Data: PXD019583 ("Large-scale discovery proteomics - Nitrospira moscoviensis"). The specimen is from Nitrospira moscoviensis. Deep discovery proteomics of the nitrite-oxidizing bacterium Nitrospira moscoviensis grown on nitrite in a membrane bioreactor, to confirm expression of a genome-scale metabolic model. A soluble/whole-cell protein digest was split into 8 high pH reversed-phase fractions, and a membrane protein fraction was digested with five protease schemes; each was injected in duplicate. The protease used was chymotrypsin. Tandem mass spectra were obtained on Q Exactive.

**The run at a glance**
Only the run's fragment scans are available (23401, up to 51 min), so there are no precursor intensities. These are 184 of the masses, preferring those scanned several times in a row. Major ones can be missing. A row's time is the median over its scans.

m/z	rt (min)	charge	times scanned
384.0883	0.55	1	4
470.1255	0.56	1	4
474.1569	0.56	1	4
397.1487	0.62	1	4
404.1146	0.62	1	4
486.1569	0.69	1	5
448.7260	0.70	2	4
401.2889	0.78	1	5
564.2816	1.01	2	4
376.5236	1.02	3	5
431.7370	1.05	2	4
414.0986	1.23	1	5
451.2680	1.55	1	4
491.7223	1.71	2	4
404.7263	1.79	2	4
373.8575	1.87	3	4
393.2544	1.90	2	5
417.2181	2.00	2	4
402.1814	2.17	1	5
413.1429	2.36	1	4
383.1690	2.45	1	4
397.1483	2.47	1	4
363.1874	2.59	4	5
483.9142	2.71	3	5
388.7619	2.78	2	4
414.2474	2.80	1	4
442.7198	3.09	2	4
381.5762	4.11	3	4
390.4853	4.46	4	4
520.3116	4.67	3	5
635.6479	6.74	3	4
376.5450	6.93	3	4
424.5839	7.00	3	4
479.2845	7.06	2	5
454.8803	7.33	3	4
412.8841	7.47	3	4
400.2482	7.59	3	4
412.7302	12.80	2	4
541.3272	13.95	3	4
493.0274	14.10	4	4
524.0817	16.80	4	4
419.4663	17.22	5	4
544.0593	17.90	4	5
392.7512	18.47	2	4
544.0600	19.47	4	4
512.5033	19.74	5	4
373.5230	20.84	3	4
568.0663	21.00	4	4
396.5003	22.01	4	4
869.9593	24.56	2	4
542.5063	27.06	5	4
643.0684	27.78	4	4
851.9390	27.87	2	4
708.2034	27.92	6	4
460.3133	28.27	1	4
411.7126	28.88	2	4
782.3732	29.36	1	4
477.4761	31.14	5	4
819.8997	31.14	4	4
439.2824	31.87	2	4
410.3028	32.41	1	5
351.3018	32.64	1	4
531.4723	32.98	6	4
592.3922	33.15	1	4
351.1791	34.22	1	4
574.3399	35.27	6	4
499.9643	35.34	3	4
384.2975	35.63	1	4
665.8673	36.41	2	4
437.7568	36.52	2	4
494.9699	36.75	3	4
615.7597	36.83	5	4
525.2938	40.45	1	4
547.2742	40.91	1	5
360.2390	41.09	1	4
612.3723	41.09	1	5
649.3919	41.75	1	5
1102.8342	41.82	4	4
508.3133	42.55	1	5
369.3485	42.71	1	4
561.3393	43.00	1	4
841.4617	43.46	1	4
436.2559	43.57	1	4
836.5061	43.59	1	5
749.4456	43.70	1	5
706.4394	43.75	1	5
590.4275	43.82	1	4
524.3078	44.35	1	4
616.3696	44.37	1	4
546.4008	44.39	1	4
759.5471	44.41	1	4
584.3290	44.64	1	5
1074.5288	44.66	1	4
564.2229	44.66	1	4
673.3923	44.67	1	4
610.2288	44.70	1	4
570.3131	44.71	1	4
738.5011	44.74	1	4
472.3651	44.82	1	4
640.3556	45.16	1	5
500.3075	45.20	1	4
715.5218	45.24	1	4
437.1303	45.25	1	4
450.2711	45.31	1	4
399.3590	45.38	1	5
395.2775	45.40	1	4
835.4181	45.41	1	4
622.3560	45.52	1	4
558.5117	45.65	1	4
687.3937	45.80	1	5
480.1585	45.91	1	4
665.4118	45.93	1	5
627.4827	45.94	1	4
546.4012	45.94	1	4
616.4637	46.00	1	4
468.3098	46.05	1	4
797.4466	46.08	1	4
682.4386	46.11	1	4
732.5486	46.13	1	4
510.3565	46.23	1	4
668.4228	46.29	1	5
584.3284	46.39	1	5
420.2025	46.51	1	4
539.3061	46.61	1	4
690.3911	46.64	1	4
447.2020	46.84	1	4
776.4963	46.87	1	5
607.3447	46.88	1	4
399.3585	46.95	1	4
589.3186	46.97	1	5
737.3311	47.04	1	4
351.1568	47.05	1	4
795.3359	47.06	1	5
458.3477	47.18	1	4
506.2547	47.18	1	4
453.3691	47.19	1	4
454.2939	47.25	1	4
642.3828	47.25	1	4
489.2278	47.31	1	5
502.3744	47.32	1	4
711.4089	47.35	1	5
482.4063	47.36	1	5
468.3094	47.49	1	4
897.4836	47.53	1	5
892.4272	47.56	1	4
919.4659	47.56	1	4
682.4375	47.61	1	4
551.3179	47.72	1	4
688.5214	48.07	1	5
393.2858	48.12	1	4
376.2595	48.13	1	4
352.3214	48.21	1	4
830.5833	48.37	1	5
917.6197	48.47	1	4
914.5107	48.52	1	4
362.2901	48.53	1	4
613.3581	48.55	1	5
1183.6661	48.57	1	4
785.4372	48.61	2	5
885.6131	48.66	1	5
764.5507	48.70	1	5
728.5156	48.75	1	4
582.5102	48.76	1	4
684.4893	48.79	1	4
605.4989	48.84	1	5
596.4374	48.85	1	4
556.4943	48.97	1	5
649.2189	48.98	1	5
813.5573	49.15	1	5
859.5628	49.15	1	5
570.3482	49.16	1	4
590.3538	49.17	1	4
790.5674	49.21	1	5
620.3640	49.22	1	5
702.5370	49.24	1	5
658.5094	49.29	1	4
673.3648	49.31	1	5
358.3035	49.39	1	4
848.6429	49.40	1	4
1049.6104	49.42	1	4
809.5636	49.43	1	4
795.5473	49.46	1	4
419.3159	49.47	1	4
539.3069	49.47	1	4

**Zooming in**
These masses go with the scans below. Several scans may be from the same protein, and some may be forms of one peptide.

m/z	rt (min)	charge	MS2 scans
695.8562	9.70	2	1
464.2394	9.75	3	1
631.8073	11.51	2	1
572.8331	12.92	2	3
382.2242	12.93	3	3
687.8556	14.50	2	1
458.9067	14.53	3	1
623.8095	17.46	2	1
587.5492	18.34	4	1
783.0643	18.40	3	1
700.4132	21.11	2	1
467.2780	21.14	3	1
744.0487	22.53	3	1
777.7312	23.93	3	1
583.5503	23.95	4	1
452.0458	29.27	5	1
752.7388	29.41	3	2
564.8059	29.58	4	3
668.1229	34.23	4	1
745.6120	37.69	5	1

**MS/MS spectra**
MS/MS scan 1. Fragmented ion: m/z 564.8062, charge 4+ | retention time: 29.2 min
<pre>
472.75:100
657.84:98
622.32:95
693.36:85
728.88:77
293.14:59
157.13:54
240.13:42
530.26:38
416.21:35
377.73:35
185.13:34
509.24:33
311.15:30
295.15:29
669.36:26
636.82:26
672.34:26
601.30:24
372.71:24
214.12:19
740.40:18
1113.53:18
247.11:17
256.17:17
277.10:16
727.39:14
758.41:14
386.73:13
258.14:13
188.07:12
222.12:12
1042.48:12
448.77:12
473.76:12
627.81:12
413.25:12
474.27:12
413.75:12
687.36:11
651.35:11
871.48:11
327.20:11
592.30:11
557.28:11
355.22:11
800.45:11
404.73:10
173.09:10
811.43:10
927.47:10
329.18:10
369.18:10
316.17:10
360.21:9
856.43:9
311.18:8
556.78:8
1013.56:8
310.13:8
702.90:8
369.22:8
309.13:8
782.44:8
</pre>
Candidate: EKEKTAIAAALADAENRARDL, firm
Source protein: OmpA-like domain-containing protein (NITMOv2_2507, A0A0K2GD97)
Fragment matches:
157.13	int(AI-CO)
173.09	int(TA)
185.13	int(AI)
214.12	int(AAA)
240.13	b2-H2O
256.17	int(AIA)
258.14	b2
327.20	int(AIAA)
369.18	b3-H2O
372.71	y6^2+
472.75	y8^2+
474.27	y4
530.26	y9^2+
556.78	y10-H2O^2+
557.28	y10-NH3^2+
622.32	y11^2+
657.84	y12^2+
669.36	b6-H2O
687.36	b6
693.36	y13^2+
727.39	y6-NH3
728.88	y14^2+
782.44	b7-H2O
800.45	b7
856.43	y7-NH3
871.48	b8
1013.56	b10
1042.48	y9-NH3
1113.53	y10-NH3

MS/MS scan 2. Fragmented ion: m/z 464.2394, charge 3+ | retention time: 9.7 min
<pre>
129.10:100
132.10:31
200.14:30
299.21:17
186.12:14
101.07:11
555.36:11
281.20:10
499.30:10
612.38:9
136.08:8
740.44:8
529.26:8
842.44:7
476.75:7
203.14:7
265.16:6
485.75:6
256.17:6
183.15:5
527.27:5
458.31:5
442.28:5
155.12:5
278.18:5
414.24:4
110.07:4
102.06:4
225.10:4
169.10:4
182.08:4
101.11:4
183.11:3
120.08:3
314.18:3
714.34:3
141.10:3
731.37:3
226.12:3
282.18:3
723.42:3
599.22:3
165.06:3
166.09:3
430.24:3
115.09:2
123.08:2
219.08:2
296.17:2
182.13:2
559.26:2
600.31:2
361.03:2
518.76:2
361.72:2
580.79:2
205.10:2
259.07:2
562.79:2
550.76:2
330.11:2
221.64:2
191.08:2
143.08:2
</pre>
Candidate: KAVDDANKQM(+15.99)AAL, firm
Source protein: OmpA-like domain-containing protein (NITMOv2_2507, A0A0K2GD97)
Fragment matches:
101.07	imm. Q
101.11	a1
132.10	y1
141.10	b3-H2O^2+
182.13	b2-H2O
183.11	b2-NH3
200.14	b2
203.14	y2
256.17	y3-H2O
281.20	b3-H2O
282.18	b3-NH3
299.21	b3
314.18	int(ANK)
414.24	b4
476.75	b9-H2O^2+
485.75	b9^2+
529.26	b5
550.76	b10-NH3^2+
559.26	b10^2+
714.34	b7
842.44	b8

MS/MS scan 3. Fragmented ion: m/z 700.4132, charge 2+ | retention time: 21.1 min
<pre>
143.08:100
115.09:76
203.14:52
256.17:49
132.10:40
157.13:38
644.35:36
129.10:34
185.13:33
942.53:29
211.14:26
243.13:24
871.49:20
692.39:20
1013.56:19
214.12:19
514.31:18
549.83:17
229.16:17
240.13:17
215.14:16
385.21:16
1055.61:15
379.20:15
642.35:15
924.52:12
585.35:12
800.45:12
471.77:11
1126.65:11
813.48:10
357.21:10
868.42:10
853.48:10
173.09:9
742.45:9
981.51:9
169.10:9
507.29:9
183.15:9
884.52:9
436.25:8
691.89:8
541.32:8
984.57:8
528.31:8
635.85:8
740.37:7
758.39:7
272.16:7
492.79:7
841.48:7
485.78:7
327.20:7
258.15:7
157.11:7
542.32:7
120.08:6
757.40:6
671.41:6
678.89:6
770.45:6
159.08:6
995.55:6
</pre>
Candidate: AALEKEKTAIAAAL, firm
Source protein: OmpA-like domain-containing protein (NITMOv2_2507, A0A0K2GD97)
Fragment matches:
115.09	a2
132.10	y1
143.08	b2
173.09	int(TA)
185.13	y2-H2O
203.14	y2
214.12	int(AAA)
215.14	int(LE-CO)
240.13	int(EK-H2O)
243.13	int(LE)
256.17	b3
258.15	int(EK)
327.20	y4-H2O
357.21	a4
385.21	b4
436.25	b8^2+
471.77	b9^2+
528.31	b10^2+
642.35	b6
691.89	precursor-NH3^2+
742.45	a7
770.45	b7
853.48	b8-H2O
871.49	b8
924.52	b9-H2O
942.53	b9
1055.61	b10
1126.65	b11

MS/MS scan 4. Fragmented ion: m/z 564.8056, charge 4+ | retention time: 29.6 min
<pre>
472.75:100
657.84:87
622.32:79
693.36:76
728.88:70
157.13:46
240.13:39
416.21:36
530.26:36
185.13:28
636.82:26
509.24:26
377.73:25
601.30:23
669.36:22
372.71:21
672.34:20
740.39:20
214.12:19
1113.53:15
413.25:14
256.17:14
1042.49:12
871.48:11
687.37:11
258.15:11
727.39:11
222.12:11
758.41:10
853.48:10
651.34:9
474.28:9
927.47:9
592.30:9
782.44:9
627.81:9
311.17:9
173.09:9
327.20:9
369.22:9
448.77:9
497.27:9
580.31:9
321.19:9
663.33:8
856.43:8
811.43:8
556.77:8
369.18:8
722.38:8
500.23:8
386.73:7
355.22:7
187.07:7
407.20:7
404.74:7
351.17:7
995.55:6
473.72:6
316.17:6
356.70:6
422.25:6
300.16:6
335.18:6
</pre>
Same precursor as scan 1 and at about the same time. Shared peaks include that scan's b6, y6^2+, y8^2+, y9^2+, y11^2+, y12^2+, y13^2+ and y14^2+.
Candidate: EKEKTAIAAALADAENRARDL, firm
Source protein: OmpA-like domain-containing protein (NITMOv2_2507, A0A0K2GD97)
Fragment matches:
157.13	int(AI-CO)
173.09	int(TA)
185.13	int(AI)
187.07	int(AD)
214.12	int(AAA)
240.13	b2-H2O
256.17	int(AIA)
258.15	b2
300.16	b5-NH3^2+
327.20	int(AIAA)
335.18	b6-H2O^2+
369.18	b3-H2O
372.71	y6^2+
472.75	y8^2+
530.26	y9^2+
556.77	y10-H2O^2+
622.32	y11^2+
657.84	y12^2+
669.36	b6-H2O
687.37	b6
693.36	y13^2+
727.39	y6-NH3
728.88	y14^2+
782.44	b7-H2O
853.48	b8-H2O
856.43	y7-NH3
995.55	b10-H2O
1042.49	y9-NH3
1113.53	y10-NH3

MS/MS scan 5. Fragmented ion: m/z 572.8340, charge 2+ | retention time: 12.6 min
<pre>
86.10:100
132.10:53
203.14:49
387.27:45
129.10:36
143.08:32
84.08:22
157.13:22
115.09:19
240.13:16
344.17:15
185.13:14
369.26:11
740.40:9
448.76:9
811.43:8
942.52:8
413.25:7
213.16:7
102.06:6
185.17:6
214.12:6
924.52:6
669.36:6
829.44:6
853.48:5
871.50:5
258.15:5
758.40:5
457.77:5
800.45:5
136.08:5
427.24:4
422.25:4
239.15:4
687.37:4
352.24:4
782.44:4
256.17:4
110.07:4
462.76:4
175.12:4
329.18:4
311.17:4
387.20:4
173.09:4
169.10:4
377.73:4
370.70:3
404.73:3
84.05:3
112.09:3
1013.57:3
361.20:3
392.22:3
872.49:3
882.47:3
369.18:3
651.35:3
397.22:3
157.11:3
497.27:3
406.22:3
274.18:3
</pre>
Compared with scan 3, the neutral mass is about 255.16 Da lighter. The peaks in common include scan 3's y1 and y2. Shifted by that mass: scan 3's b9 to 687.37 (b6 here), b10 to 800.45 (b7 here), b11 to 871.50 (b8 here).
Candidate: EKEKTAIAAAL, firm
Source protein: OmpA-like domain-containing protein (NITMOv2_2507, A0A0K2GD97)
Fragment matches:
84.05	imm. E-H2O
84.08	imm. K-NH3
86.10	imm. L/I
102.06	a1
115.09	int(AA-CO)
132.10	y1
143.08	int(AA)
173.09	int(TA)
185.13	y2-H2O
203.14	y2
214.12	int(AAA)
240.13	b2-H2O
256.17	y3-H2O
258.15	b2
274.18	y3
369.18	b3-H2O
427.24	b8-H2O^2+
462.76	b9-H2O^2+
497.27	b4-H2O
669.36	b6-H2O
687.37	b6
782.44	b7-H2O
800.45	b7
853.48	b8-H2O
871.50	b8
924.52	b9-H2O
942.52	b9
1013.57	b10

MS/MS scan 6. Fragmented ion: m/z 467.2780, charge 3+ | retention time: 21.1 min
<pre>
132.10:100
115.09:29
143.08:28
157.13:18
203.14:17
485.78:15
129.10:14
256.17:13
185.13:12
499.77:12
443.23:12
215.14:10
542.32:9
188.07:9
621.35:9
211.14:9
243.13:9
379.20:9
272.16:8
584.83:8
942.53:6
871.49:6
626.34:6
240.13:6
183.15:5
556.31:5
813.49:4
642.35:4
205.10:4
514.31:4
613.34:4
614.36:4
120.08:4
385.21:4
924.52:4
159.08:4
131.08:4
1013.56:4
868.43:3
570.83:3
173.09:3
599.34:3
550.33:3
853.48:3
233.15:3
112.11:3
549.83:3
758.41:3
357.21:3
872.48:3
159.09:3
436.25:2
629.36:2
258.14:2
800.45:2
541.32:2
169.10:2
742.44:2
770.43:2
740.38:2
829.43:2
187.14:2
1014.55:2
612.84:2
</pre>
The same neutral mass as scan 3, in a different charge state and at about the same time. Recurring here: scan 3's b3, b4, b6, b8, b8^2+, b9, y1 and y2.
Candidate: AALEKEKTAIAAAL, firm
Source protein: OmpA-like domain-containing protein (NITMOv2_2507, A0A0K2GD97)
Fragment matches:
115.09	a2
132.10	y1
143.08	b2
173.09	int(TA)
185.13	y2-H2O
203.14	y2
215.14	int(LE-CO)
240.13	int(EK-H2O)
243.13	int(LE)
256.17	b3
258.14	int(EK)
357.21	a4
385.21	b4
436.25	b8^2+
642.35	b6
853.48	b8-H2O
871.49	b8
924.52	b9-H2O
942.53	b9

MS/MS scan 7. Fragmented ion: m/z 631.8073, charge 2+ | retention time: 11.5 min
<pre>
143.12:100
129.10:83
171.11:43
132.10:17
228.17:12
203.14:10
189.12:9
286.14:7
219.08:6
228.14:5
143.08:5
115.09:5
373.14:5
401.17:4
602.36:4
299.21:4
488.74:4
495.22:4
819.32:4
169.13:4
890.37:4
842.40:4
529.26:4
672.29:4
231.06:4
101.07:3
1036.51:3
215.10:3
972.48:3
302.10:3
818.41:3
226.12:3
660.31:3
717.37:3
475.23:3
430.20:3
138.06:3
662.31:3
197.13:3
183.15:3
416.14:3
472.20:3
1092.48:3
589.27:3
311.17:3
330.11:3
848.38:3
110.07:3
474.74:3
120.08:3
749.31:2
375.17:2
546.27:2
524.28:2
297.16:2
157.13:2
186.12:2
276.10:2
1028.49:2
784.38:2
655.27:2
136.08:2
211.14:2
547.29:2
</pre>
Relative to scan 2, this peptide measures about 128.10 Da lighter. The peaks in common include scan 2's y1 and y2. Moved by the same mass, divided by the ion's charge: that scan's b3 to 171.11 (b2 here), b4 to 286.14 (b3 here), b5 to 401.17 (b4 here), b10^2+ to 495.22 (b9^2+ here).
Candidate: AVDDANKQM(+15.99)AAL, firm
Source protein: OmpA-like domain-containing protein (NITMOv2_2507, A0A0K2GD97)
Fragment matches:
101.07	imm. Q
115.09	int(AA-CO)
132.10	y1
143.08	int(AA)
143.12	a2
171.11	b2
203.14	y2
215.10	int(VD)
219.08	int(M(+15.99)A)
231.06	int(DD)
276.10	int(QM(+15.99))
286.14	b3
302.10	int(DDA)
401.17	b4
416.14	int(DDAN)
472.20	b5
475.23	int(KQM(+15.99)A)
495.22	b9^2+
842.40	b8

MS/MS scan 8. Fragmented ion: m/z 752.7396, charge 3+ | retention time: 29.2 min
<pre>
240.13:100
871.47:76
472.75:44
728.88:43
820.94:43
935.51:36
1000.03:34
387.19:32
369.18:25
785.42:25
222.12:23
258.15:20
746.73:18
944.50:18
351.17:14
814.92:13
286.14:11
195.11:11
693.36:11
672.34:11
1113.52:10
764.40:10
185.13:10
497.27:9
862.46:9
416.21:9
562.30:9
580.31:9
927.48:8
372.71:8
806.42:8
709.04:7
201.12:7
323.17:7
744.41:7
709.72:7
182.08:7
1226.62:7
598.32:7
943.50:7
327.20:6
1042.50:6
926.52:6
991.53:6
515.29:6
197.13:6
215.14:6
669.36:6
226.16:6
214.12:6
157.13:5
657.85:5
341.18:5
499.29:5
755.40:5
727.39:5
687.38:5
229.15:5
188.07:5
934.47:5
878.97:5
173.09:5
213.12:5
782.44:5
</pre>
Same neutral mass as scan 1, at another charge and at about the same time. Recurring here: that scan's b2, b6, y6^2+, y8^2+, y12^2+, y13^2+ and y14^2+.
Candidate: EKEKTAIAAALADAENRARDL, firm
Source protein: OmpA-like domain-containing protein (NITMOv2_2507, A0A0K2GD97)
Fragment matches:
157.13	int(AI-CO)
173.09	int(TA)
185.13	int(AI)
214.12	int(AAA)
240.13	b2-H2O
258.15	b2
327.20	int(AIAA)
369.18	b3-H2O
372.71	y6^2+
387.19	b3
472.75	y8^2+
497.27	b4-H2O
515.29	b4
598.32	b5-H2O
657.85	y12^2+
669.36	b6-H2O
687.38	b6
693.36	y13^2+
709.72	y20^3+
727.39	y6-NH3
728.88	y14^2+
744.41	y6
746.73	precursor-H2O^3+
782.44	b7-H2O
785.42	y15^2+
820.94	y16^2+
862.46	y17-H2O^2+
871.47	y17^2+
926.52	y18-H2O^2+
935.51	y18^2+
944.50	y8
991.53	y19-NH3^2+
1000.03	y19^2+
1042.50	y9-NH3
1113.52	y10-NH3
1226.62	y11-NH3

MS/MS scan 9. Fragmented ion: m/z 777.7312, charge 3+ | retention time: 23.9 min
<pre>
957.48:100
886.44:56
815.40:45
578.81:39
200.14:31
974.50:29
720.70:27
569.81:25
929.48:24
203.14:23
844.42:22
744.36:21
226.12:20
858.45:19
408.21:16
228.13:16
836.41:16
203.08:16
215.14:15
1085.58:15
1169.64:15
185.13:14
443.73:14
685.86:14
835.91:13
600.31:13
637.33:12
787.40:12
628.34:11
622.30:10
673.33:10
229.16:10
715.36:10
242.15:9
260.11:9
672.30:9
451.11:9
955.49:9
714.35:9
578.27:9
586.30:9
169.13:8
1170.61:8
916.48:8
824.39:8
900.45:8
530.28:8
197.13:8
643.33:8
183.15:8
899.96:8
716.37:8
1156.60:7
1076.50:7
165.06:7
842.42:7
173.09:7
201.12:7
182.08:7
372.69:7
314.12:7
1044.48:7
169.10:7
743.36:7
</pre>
Candidate: TARQESAAAAKAVDDANKQMAAL, firm
Source protein: OmpA-like domain-containing protein (NITMOv2_2507, A0A0K2GD97)
Fragment matches:
173.09	b2
185.13	y2-H2O
200.14	int(AK)
203.08	int(MA)
203.14	y2
260.11	int(QM)
372.69	b7^2+
408.21	b8^2+
443.73	b9^2+
569.81	b12-H2O^2+
578.81	b12^2+
586.30	b5
628.34	b13^2+
673.33	b6
685.86	b14^2+
716.37	a7
743.36	b15^2+
744.36	b7
815.40	b8
835.91	b17^2+
836.41	b17^2+ isotope
858.45	a9
886.44	b9
899.96	b18^2+
929.48	a10
955.49	b19-NH3^2+
957.48	b10
1076.50	y10
1085.58	b11
1156.60	b12

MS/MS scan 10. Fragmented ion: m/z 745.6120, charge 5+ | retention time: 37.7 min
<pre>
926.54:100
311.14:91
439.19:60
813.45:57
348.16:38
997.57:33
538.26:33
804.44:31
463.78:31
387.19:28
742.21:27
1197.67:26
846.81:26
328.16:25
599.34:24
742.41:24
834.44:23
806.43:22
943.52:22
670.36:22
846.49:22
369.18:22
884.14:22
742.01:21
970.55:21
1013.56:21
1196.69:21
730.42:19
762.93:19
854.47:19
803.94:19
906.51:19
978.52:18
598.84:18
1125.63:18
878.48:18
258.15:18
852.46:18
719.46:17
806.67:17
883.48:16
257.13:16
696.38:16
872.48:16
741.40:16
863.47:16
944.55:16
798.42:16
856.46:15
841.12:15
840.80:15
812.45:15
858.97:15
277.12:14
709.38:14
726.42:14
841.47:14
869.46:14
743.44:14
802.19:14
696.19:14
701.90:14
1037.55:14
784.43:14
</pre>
Candidate: EKEKTAIAAALADAENRARDLTAKLEAEQNKVAAL with an M+1 precursor, good
Source protein: OmpA-like domain-containing protein (NITMOv2_2507, A0A0K2GD97)
Fragment matches:
258.15	b2
369.18	b3-H2O
387.19	b3
599.34	b12^2+
726.42	y7-NH3
743.44	y7
804.44	y22^3+
854.47	b8-NH3
872.48	y8
943.52	y9
1013.56	b10
1197.67	b12

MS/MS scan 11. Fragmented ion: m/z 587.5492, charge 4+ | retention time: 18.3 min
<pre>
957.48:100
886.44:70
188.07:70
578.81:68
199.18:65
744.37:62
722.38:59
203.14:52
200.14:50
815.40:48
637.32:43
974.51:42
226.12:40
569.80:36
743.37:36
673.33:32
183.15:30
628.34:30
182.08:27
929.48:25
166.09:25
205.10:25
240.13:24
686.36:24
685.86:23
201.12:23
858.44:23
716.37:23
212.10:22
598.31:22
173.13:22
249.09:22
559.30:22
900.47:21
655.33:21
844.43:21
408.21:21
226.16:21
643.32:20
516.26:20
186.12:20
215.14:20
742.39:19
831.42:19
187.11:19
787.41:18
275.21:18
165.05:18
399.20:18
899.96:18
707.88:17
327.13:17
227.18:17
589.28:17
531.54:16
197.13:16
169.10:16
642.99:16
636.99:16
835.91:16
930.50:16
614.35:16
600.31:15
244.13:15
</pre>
Compared with scan 9, the neutral mass is about 16.00 Da heavier. Recurring here: scan 9's b10, b12^2+, b13^2+, b14^2+, b15^2+, b17^2+, b18^2+ and y2.
Candidate: TARQESAAAAKAVDDANKQM(+15.99)AAL, firm
Source protein: OmpA-like domain-containing protein (NITMOv2_2507, A0A0K2GD97)
Fragment matches:
203.14	y2
399.20	b8-H2O^2+
408.21	b8^2+
569.80	b12-H2O^2+
578.81	b12^2+
600.31	b18^3+
628.34	b13^2+
642.99	b19^3+
673.33	b6
685.86	b14^2+
686.36	b14^2+ isotope
716.37	a7
743.37	b15^2+
744.37	b7
787.41	a8
815.40	b8
835.91	b17^2+
858.44	a9
886.44	b9
899.96	b18^2+
900.47	b18^2+ isotope
929.48	a10
957.48	b10

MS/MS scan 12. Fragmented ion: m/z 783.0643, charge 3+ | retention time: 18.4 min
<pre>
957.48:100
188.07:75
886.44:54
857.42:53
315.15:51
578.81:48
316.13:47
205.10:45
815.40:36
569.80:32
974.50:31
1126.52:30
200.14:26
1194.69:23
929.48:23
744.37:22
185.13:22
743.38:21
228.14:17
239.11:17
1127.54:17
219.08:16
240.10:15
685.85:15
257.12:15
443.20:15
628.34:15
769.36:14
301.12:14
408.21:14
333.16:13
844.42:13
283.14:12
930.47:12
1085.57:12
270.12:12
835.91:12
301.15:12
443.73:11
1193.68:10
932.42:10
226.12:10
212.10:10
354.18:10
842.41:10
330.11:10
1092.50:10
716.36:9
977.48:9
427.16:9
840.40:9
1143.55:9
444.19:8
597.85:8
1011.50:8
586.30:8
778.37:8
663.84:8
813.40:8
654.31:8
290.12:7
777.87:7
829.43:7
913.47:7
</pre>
Same neutral mass as scan 11, at another charge and at about the same time. Shared peaks include that scan's b8, b8^2+, b9, b10, b12^2+, b13^2+, b14^2+ and b17^2+.
Candidate: TARQESAAAAKAVDDANKQM(+15.99)AAL, firm
Source protein: OmpA-like domain-containing protein (NITMOv2_2507, A0A0K2GD97)
Fragment matches:
185.13	y2-H2O
290.12	int(M(+15.99)AA)
301.12	int(DAN)
301.15	int(SAAA)
408.21	b8^2+
443.73	b9^2+
569.80	b12-H2O^2+
578.81	b12^2+
586.30	b5
628.34	b13^2+
685.85	b14^2+
744.37	b7
815.40	b8
835.91	b17^2+
886.44	b9
929.48	a10
957.48	b10
977.48	y9
1085.57	b11
1092.50	y10

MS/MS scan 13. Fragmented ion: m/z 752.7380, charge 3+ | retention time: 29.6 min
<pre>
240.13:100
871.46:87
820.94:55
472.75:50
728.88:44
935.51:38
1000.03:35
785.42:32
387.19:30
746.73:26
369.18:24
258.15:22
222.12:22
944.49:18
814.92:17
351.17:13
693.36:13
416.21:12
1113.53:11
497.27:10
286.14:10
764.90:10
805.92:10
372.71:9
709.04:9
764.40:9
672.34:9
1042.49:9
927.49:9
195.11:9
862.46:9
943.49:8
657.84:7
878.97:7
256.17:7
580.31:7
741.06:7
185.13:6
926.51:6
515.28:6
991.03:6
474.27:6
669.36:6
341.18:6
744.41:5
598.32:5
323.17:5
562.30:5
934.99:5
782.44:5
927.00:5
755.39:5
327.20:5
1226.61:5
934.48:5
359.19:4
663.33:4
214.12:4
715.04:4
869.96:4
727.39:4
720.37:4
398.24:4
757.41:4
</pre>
The same neutral mass as scan 4, at another charge and at about the same time. Shared peaks include scan 4's b2, y6^2+, y8^2+, y12^2+, y13^2+ and y14^2+.
Candidate: EKEKTAIAAALADAENRARDL, firm
Source protein: OmpA-like domain-containing protein (NITMOv2_2507, A0A0K2GD97)
Fragment matches:
185.13	int(AI)
214.12	int(AAA)
240.13	b2-H2O
256.17	int(AIA)
258.15	b2
327.20	int(AIAA)
359.19	a3
369.18	b3-H2O
372.71	y6^2+
387.19	b3
472.75	y8^2+
474.27	y4
497.27	b4-H2O
515.28	b4
598.32	b5-H2O
657.84	y12^2+
669.36	b6-H2O
693.36	y13^2+
720.37	y14-NH3^2+
727.39	y6-NH3
728.88	y14^2+
744.41	y6
746.73	precursor-H2O^3+
782.44	b7-H2O
785.42	y15^2+
820.94	y16^2+
862.46	y17-H2O^2+
871.46	y17^2+
926.51	y18-H2O^2+
927.00	y18-NH3^2+
927.49	b18^2+
935.51	y18^2+
944.49	y8
991.03	y19-H2O^2+
1000.03	y19^2+
1042.49	y9-NH3
1113.53	y10-NH3
1226.61	y11-NH3

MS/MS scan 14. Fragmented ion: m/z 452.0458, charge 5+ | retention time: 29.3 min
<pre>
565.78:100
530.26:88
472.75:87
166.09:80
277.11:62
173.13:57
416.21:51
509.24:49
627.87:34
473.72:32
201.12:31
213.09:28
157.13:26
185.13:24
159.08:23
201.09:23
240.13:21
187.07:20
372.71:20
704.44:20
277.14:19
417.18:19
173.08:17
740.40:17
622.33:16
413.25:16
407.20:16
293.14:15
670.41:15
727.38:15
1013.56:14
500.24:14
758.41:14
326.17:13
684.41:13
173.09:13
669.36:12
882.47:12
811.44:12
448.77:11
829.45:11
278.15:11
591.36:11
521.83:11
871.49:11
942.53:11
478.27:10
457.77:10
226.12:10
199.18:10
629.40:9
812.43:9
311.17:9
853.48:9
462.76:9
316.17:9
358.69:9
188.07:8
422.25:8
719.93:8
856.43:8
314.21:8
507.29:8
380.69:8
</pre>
The same neutral mass as scan 4, in a different charge state and at about the same time. Shared peaks include scan 4's y6^2+, y8^2+, y9^2+ and y11^2+.
Candidate: EKEKTAIAAALADAENRARDL, good
Source protein: OmpA-like domain-containing protein (NITMOv2_2507, A0A0K2GD97)
Fragment matches:
240.13	b2-H2O
372.71	y6^2+
462.76	b9-H2O^2+
472.75	y8^2+
507.29	b10^2+
530.26	y9^2+
565.78	y10^2+
622.33	y11^2+
669.36	b6-H2O
727.38	y6-NH3
812.43	y16-NH3^2+
853.48	b8-H2O
856.43	y7-NH3
871.49	b8
942.53	b9
1013.56	b10

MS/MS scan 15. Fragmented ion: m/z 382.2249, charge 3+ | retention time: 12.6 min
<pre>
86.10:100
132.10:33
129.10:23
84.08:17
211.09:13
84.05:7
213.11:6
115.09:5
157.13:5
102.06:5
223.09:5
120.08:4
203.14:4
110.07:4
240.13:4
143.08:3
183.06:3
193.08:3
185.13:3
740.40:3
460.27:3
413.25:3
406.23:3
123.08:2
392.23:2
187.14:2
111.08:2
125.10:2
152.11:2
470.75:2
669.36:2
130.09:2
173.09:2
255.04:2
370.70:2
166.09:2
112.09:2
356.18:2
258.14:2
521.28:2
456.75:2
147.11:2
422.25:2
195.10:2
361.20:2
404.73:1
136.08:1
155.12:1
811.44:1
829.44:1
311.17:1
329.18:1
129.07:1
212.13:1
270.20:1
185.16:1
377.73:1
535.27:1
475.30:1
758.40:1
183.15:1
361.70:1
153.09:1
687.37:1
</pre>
Same neutral mass as scan 5, at another charge and at about the same time. Shared peaks include that scan's b2, b6, y1 and y2.
Candidate: EKEKTAIAAAL, good
Source protein: OmpA-like domain-containing protein (NITMOv2_2507, A0A0K2GD97)
Fragment matches:
84.05	imm. E-H2O
84.08	imm. K-NH3
86.10	imm. L/I
102.06	a1
115.09	int(AA-CO)
132.10	y1
143.08	int(AA)
173.09	int(TA)
185.13	y2-H2O
203.14	y2
240.13	b2-H2O
258.14	b2
669.36	b6-H2O
687.37	b6

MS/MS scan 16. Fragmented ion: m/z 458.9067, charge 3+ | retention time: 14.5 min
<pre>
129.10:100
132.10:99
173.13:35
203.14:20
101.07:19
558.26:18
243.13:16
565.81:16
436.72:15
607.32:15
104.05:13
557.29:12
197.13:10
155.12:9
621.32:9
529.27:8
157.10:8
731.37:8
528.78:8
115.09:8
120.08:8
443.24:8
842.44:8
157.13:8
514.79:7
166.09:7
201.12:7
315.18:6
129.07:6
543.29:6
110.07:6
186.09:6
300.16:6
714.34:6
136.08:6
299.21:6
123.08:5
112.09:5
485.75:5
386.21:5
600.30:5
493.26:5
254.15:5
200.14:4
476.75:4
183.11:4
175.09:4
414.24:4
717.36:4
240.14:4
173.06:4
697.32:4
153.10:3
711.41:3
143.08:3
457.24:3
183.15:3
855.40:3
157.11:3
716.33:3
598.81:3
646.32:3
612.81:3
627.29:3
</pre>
Relative to scan 2, the neutral mass is about 16.00 Da lighter. Recurring here: scan 2's b3, b4, b5, b7, b8, b9^2+, y1 and y2.
Candidate: KAVDDANKQMAAL, firm
Source protein: OmpA-like domain-containing protein (NITMOv2_2507, A0A0K2GD97)
Fragment matches:
101.07	imm. Q
104.05	imm. M
132.10	y1
183.11	b2-NH3
200.14	b2
203.14	y2
299.21	b3
414.24	b4
476.75	b9-H2O^2+
485.75	b9^2+
529.27	b5
600.30	b6
697.32	b7-NH3
714.34	b7
842.44	b8

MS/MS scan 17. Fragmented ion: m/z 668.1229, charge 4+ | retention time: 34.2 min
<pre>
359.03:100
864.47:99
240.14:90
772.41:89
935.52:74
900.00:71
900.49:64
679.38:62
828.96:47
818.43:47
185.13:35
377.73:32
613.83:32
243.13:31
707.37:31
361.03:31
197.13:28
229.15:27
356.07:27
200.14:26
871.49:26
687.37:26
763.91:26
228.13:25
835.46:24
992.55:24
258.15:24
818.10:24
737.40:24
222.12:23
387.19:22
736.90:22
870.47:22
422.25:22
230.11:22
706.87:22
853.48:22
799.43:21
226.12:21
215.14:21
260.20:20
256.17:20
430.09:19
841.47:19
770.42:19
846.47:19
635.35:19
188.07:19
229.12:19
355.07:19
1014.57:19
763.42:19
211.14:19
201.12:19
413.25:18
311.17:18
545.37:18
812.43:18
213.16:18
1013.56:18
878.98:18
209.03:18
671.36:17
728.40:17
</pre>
Relative to scan 8, the neutral mass is about 413.27 Da heavier. Recurring here: that scan's b2, b3 and b6. Shifted by that mass, divided by the ion's charge: that scan's y8^2+ to 679.38 (y12^2+ here), y12^2+ to 864.47 (y16^2+ here), y13^2+ to 900.00 (y17^2+ here), y14^2+ to 935.52 (y18^2+ here).
Candidate: EKEKTAIAAALADAENRARDLTAKL, firm
Source protein: OmpA-like domain-containing protein (NITMOv2_2507, A0A0K2GD97)
Fragment matches:
185.13	int(AI)
197.13	int(LT-H2O)
200.14	int(AK)
201.12	int(DL-CO)
215.14	int(LT)
229.12	int(DL)
240.14	b2-H2O
256.17	int(AIA)
258.15	b2
260.20	y2
387.19	b3
545.37	y5
635.35	y11-NH3^2+
679.38	y12^2+
687.37	b6
736.90	y13^2+
737.40	y13^2+ isotope
763.42	y14-H2O^2+
763.91	y14-NH3^2+
772.41	y14^2+
828.96	y15^2+
853.48	b8-H2O
864.47	y16^2+
871.49	b8
900.00	y17^2+
935.52	y18^2+
1013.56	b10
1014.57	b10 isotope

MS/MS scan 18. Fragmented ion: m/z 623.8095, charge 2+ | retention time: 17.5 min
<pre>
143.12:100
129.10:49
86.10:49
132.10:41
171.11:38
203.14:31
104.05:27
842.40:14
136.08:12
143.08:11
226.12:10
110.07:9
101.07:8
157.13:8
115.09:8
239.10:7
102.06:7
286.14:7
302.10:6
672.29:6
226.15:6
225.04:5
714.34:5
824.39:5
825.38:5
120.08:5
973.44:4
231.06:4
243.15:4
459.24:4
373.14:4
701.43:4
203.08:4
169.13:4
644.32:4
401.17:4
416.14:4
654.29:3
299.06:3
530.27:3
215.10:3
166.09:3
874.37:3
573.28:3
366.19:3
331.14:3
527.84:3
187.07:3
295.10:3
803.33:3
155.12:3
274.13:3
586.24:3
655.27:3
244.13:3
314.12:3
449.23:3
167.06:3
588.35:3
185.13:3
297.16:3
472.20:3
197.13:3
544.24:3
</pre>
Relative to scan 7, this peptide measures about 16.00 Da lighter. Recurring here: that scan's b2, b3, b4, b5, b8, y1 and y2.
Candidate: AVDDANKQMAAL, firm
Source protein: OmpA-like domain-containing protein (NITMOv2_2507, A0A0K2GD97)
Fragment matches:
86.10	imm. L/I
101.07	imm. Q
104.05	imm. M
115.09	int(AA-CO)
132.10	y1
143.08	int(AA)
143.12	a2
171.11	b2
185.13	y2-H2O
187.07	int(DA)
203.08	int(MA)
203.14	y2
215.10	int(VD)
231.06	int(DD)
243.15	int(NK)
286.14	b3
302.10	int(DDA)
331.14	int(QMA)
401.17	b4
416.14	int(DDAN)
459.24	int(KQMA)
472.20	b5
586.24	b6
714.34	b7
824.39	b8-H2O
825.38	b8-NH3
842.40	b8
973.44	b9

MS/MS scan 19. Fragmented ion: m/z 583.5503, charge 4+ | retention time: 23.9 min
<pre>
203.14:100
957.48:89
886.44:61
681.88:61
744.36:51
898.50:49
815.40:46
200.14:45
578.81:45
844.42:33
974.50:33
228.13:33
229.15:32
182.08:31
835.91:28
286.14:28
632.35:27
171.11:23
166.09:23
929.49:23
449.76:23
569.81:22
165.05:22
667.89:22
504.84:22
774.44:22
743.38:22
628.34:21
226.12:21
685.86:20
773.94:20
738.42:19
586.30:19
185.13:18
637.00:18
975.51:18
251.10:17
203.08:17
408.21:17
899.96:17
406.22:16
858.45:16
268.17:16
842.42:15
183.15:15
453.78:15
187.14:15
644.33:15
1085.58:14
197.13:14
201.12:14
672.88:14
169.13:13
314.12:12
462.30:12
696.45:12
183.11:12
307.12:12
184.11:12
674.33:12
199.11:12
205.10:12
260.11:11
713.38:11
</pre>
The same neutral mass as scan 9, in a different charge state and at about the same time. The peaks in common include that scan's b11, b12^2+, b13^2+, b14^2+, b15^2+, b17^2+, b18^2+ and y2.
Candidate: TARQESAAAAKAVDDANKQMAAL, firm
Source protein: OmpA-like domain-containing protein (NITMOv2_2507, A0A0K2GD97)
Fragment matches:
185.13	y2-H2O
203.14	y2
286.14	int(AVD)
408.21	b8^2+
569.81	b12-H2O^2+
578.81	b12^2+
586.30	b5
628.34	b13^2+
685.86	b14^2+
743.38	b15^2+
744.36	b7
815.40	b8
835.91	b17^2+
858.45	a9
886.44	b9
899.96	b18^2+
929.49	a10
957.48	b10
1085.58	b11

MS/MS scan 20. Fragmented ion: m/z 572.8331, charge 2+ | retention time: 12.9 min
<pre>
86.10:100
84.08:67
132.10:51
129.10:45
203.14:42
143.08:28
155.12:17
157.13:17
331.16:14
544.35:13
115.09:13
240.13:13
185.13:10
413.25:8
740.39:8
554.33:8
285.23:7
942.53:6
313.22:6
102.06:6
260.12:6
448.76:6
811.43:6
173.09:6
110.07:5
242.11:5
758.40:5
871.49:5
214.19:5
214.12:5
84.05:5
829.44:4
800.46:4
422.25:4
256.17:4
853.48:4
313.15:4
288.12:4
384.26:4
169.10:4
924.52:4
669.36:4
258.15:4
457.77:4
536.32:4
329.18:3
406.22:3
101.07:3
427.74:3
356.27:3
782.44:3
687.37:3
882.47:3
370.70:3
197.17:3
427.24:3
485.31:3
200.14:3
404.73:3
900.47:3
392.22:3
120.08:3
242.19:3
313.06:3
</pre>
The same neutral mass as scan 15, at another charge and at about the same time. The peaks in common include that scan's b2, b6, y1 and y2.
Candidate: EKEKTAIAAAL, firm
Source protein: OmpA-like domain-containing protein (NITMOv2_2507, A0A0K2GD97)
Fragment matches:
84.05	imm. E-H2O
84.08	imm. K-NH3
86.10	imm. L/I
102.06	a1
132.10	y1
185.13	y2-H2O
203.14	y2
214.12	int(AAA)
240.13	b2-H2O
256.17	y3-H2O
258.15	b2
427.24	b8-H2O^2+
427.74	b8-H2O^2+ isotope
669.36	b6-H2O
687.37	b6
782.44	b7-H2O
800.46	b7
853.48	b8-H2O
871.49	b8
924.52	b9-H2O
942.53	b9

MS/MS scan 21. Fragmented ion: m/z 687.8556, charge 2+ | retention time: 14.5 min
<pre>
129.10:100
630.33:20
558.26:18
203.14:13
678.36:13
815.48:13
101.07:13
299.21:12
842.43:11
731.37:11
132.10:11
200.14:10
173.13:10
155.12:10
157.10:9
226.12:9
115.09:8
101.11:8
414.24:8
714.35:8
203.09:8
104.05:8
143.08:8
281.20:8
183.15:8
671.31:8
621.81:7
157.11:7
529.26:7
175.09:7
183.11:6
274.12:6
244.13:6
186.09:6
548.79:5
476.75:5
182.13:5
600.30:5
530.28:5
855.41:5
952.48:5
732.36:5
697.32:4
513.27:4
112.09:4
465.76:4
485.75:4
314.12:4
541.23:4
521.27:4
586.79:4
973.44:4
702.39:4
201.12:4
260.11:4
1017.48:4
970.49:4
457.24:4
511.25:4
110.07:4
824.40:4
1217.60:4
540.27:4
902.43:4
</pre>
The same neutral mass as scan 16, at another charge and at about the same time. Shared peaks include that scan's b4, b5, b6, b7, b8, b9^2+, y1 and y2.
Candidate: KAVDDANKQMAAL, firm
Source protein: OmpA-like domain-containing protein (NITMOv2_2507, A0A0K2GD97)
Fragment matches:
101.07	imm. Q
101.11	a1
104.05	imm. M
132.10	y1
182.13	b2-H2O
183.11	b2-NH3
200.14	b2
203.14	y2
274.12	int(MAA)
281.20	b3-H2O
299.21	b3
414.24	b4
476.75	b9-H2O^2+
485.75	b9^2+
511.25	b5-H2O
529.26	b5
586.79	b11^2+
600.30	b6
697.32	b7-NH3
714.35	b7
842.43	b8
952.48	b9-H2O
970.49	b9

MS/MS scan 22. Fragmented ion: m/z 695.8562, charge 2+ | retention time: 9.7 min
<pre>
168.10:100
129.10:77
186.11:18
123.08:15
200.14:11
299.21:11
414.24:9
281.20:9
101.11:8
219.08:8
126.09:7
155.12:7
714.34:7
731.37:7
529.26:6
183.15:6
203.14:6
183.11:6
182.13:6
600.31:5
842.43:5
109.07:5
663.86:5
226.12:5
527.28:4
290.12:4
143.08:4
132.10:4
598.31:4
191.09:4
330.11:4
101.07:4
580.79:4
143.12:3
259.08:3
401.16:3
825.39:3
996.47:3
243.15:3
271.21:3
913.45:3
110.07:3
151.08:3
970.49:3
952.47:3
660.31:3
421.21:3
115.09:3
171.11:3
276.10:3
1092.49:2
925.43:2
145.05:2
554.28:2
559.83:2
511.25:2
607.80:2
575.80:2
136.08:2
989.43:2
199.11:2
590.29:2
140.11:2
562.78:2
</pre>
The same neutral mass as scan 2, in a different charge state and at about the same time. The peaks in common include that scan's b2, b3, b4, b5, b7, b8, y1 and y2.
Candidate: KAVDDANKQM(+15.99)AAL, firm
Source protein: OmpA-like domain-containing protein (NITMOv2_2507, A0A0K2GD97)
Fragment matches:
101.07	imm. Q
101.11	a1
132.10	y1
182.13	b2-H2O
183.11	b2-NH3
200.14	b2
203.14	y2
271.21	a3
281.20	b3-H2O
290.12	int(M(+15.99)AA)
299.21	b3
414.24	b4
421.21	y4
511.25	b5-H2O
529.26	b5
600.31	b6
663.86	precursor-CH4SO^2+
714.34	b7
842.43	b8

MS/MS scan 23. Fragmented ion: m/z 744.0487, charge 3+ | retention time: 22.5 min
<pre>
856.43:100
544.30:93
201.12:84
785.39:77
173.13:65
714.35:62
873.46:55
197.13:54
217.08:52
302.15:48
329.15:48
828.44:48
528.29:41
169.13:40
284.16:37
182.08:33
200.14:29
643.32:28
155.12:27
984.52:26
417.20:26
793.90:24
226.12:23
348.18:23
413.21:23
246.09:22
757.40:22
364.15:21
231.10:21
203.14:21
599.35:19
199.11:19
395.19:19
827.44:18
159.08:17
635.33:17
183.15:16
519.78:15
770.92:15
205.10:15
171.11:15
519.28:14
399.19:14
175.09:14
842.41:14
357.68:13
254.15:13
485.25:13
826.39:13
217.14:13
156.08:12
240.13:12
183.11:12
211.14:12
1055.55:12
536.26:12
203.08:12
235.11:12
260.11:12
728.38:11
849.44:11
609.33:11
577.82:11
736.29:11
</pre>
Against scan 9, the neutral mass is about 101.05 Da lighter. Shared peaks include scan 9's y2. Moved by the same mass, divided by the ion's charge: that scan's b5 to 485.25 (b4 here), b7 to 643.32 (b6 here), b8 to 714.35 (b7 here), b8^2+ to 357.68 (b7^2+ here), b9 to 785.39 (b8 here).
Candidate: ARQESAAAAKAVDDANKQMAAL, firm
Source protein: OmpA-like domain-containing protein (NITMOv2_2507, A0A0K2GD97)
Fragment matches:
203.14	y2
357.68	b7^2+
485.25	b4
519.28	b11-H2O^2+
519.78	b11-H2O^2+ isotope
528.29	b11^2+
577.82	b12^2+
635.33	b13^2+
643.32	b6
714.35	b7
757.40	a8
785.39	b8
828.44	a9
849.44	b17^2+
856.43	b9
873.46	y18^2+
984.52	b10
1055.55	b11

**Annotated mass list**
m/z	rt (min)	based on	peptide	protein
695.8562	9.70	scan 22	KAVDDANKQM(+15.99)AAL	OmpA-like domain-containing protein (A0A0K2GD97)
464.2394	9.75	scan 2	KAVDDANKQM(+15.99)AAL	OmpA-like domain-containing protein (A0A0K2GD97)
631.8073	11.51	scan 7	AVDDANKQM(+15.99)AAL	OmpA-like domain-containing protein (A0A0K2GD97)
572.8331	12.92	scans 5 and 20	EKEKTAIAAAL	OmpA-like domain-containing protein (A0A0K2GD97)
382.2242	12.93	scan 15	EKEKTAIAAAL	OmpA-like domain-containing protein (A0A0K2GD97)
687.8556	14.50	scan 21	KAVDDANKQMAAL	OmpA-like domain-containing protein (A0A0K2GD97)
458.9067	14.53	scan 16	KAVDDANKQMAAL	OmpA-like domain-containing protein (A0A0K2GD97)
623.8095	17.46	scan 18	AVDDANKQMAAL	OmpA-like domain-containing protein (A0A0K2GD97)
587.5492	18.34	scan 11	TARQESAAAAKAVDDANKQM(+15.99)AAL	OmpA-like domain-containing protein (A0A0K2GD97)
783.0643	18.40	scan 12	TARQESAAAAKAVDDANKQM(+15.99)AAL	OmpA-like domain-containing protein (A0A0K2GD97)
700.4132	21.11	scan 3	AALEKEKTAIAAAL	OmpA-like domain-containing protein (A0A0K2GD97)
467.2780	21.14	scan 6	AALEKEKTAIAAAL	OmpA-like domain-containing protein (A0A0K2GD97)
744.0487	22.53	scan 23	ARQESAAAAKAVDDANKQMAAL	OmpA-like domain-containing protein (A0A0K2GD97)
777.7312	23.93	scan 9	TARQESAAAAKAVDDANKQMAAL	OmpA-like domain-containing protein (A0A0K2GD97)
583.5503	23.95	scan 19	TARQESAAAAKAVDDANKQMAAL	OmpA-like domain-containing protein (A0A0K2GD97)
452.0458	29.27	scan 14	EKEKTAIAAALADAENRARDL	OmpA-like domain-containing protein (A0A0K2GD97)
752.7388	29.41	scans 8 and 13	EKEKTAIAAALADAENRARDL	OmpA-like domain-containing protein (A0A0K2GD97)
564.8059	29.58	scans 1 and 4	EKEKTAIAAALADAENRARDL	OmpA-like domain-containing protein (A0A0K2GD97)
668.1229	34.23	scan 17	EKEKTAIAAALADAENRARDLTAKL	OmpA-like domain-containing protein (A0A0K2GD97)
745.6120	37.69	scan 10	EKEKTAIAAALADAENRARDLTAKLEAEQNKVAAL with an M+1 precursor	OmpA-like domain-containing protein (A0A0K2GD97)

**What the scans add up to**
- Scans 1, 2, 3, 4, 5, 6, 7, 8, 9, 10, 11, 12, 13, 14, 15, 16, 17, 18, 19, 20, 21, 22 and 23: 9 peptides of OmpA-like domain-containing protein (NITMOv2_2507, A0A0K2GD97). These scans cover residues 140-197 of its 513 residues.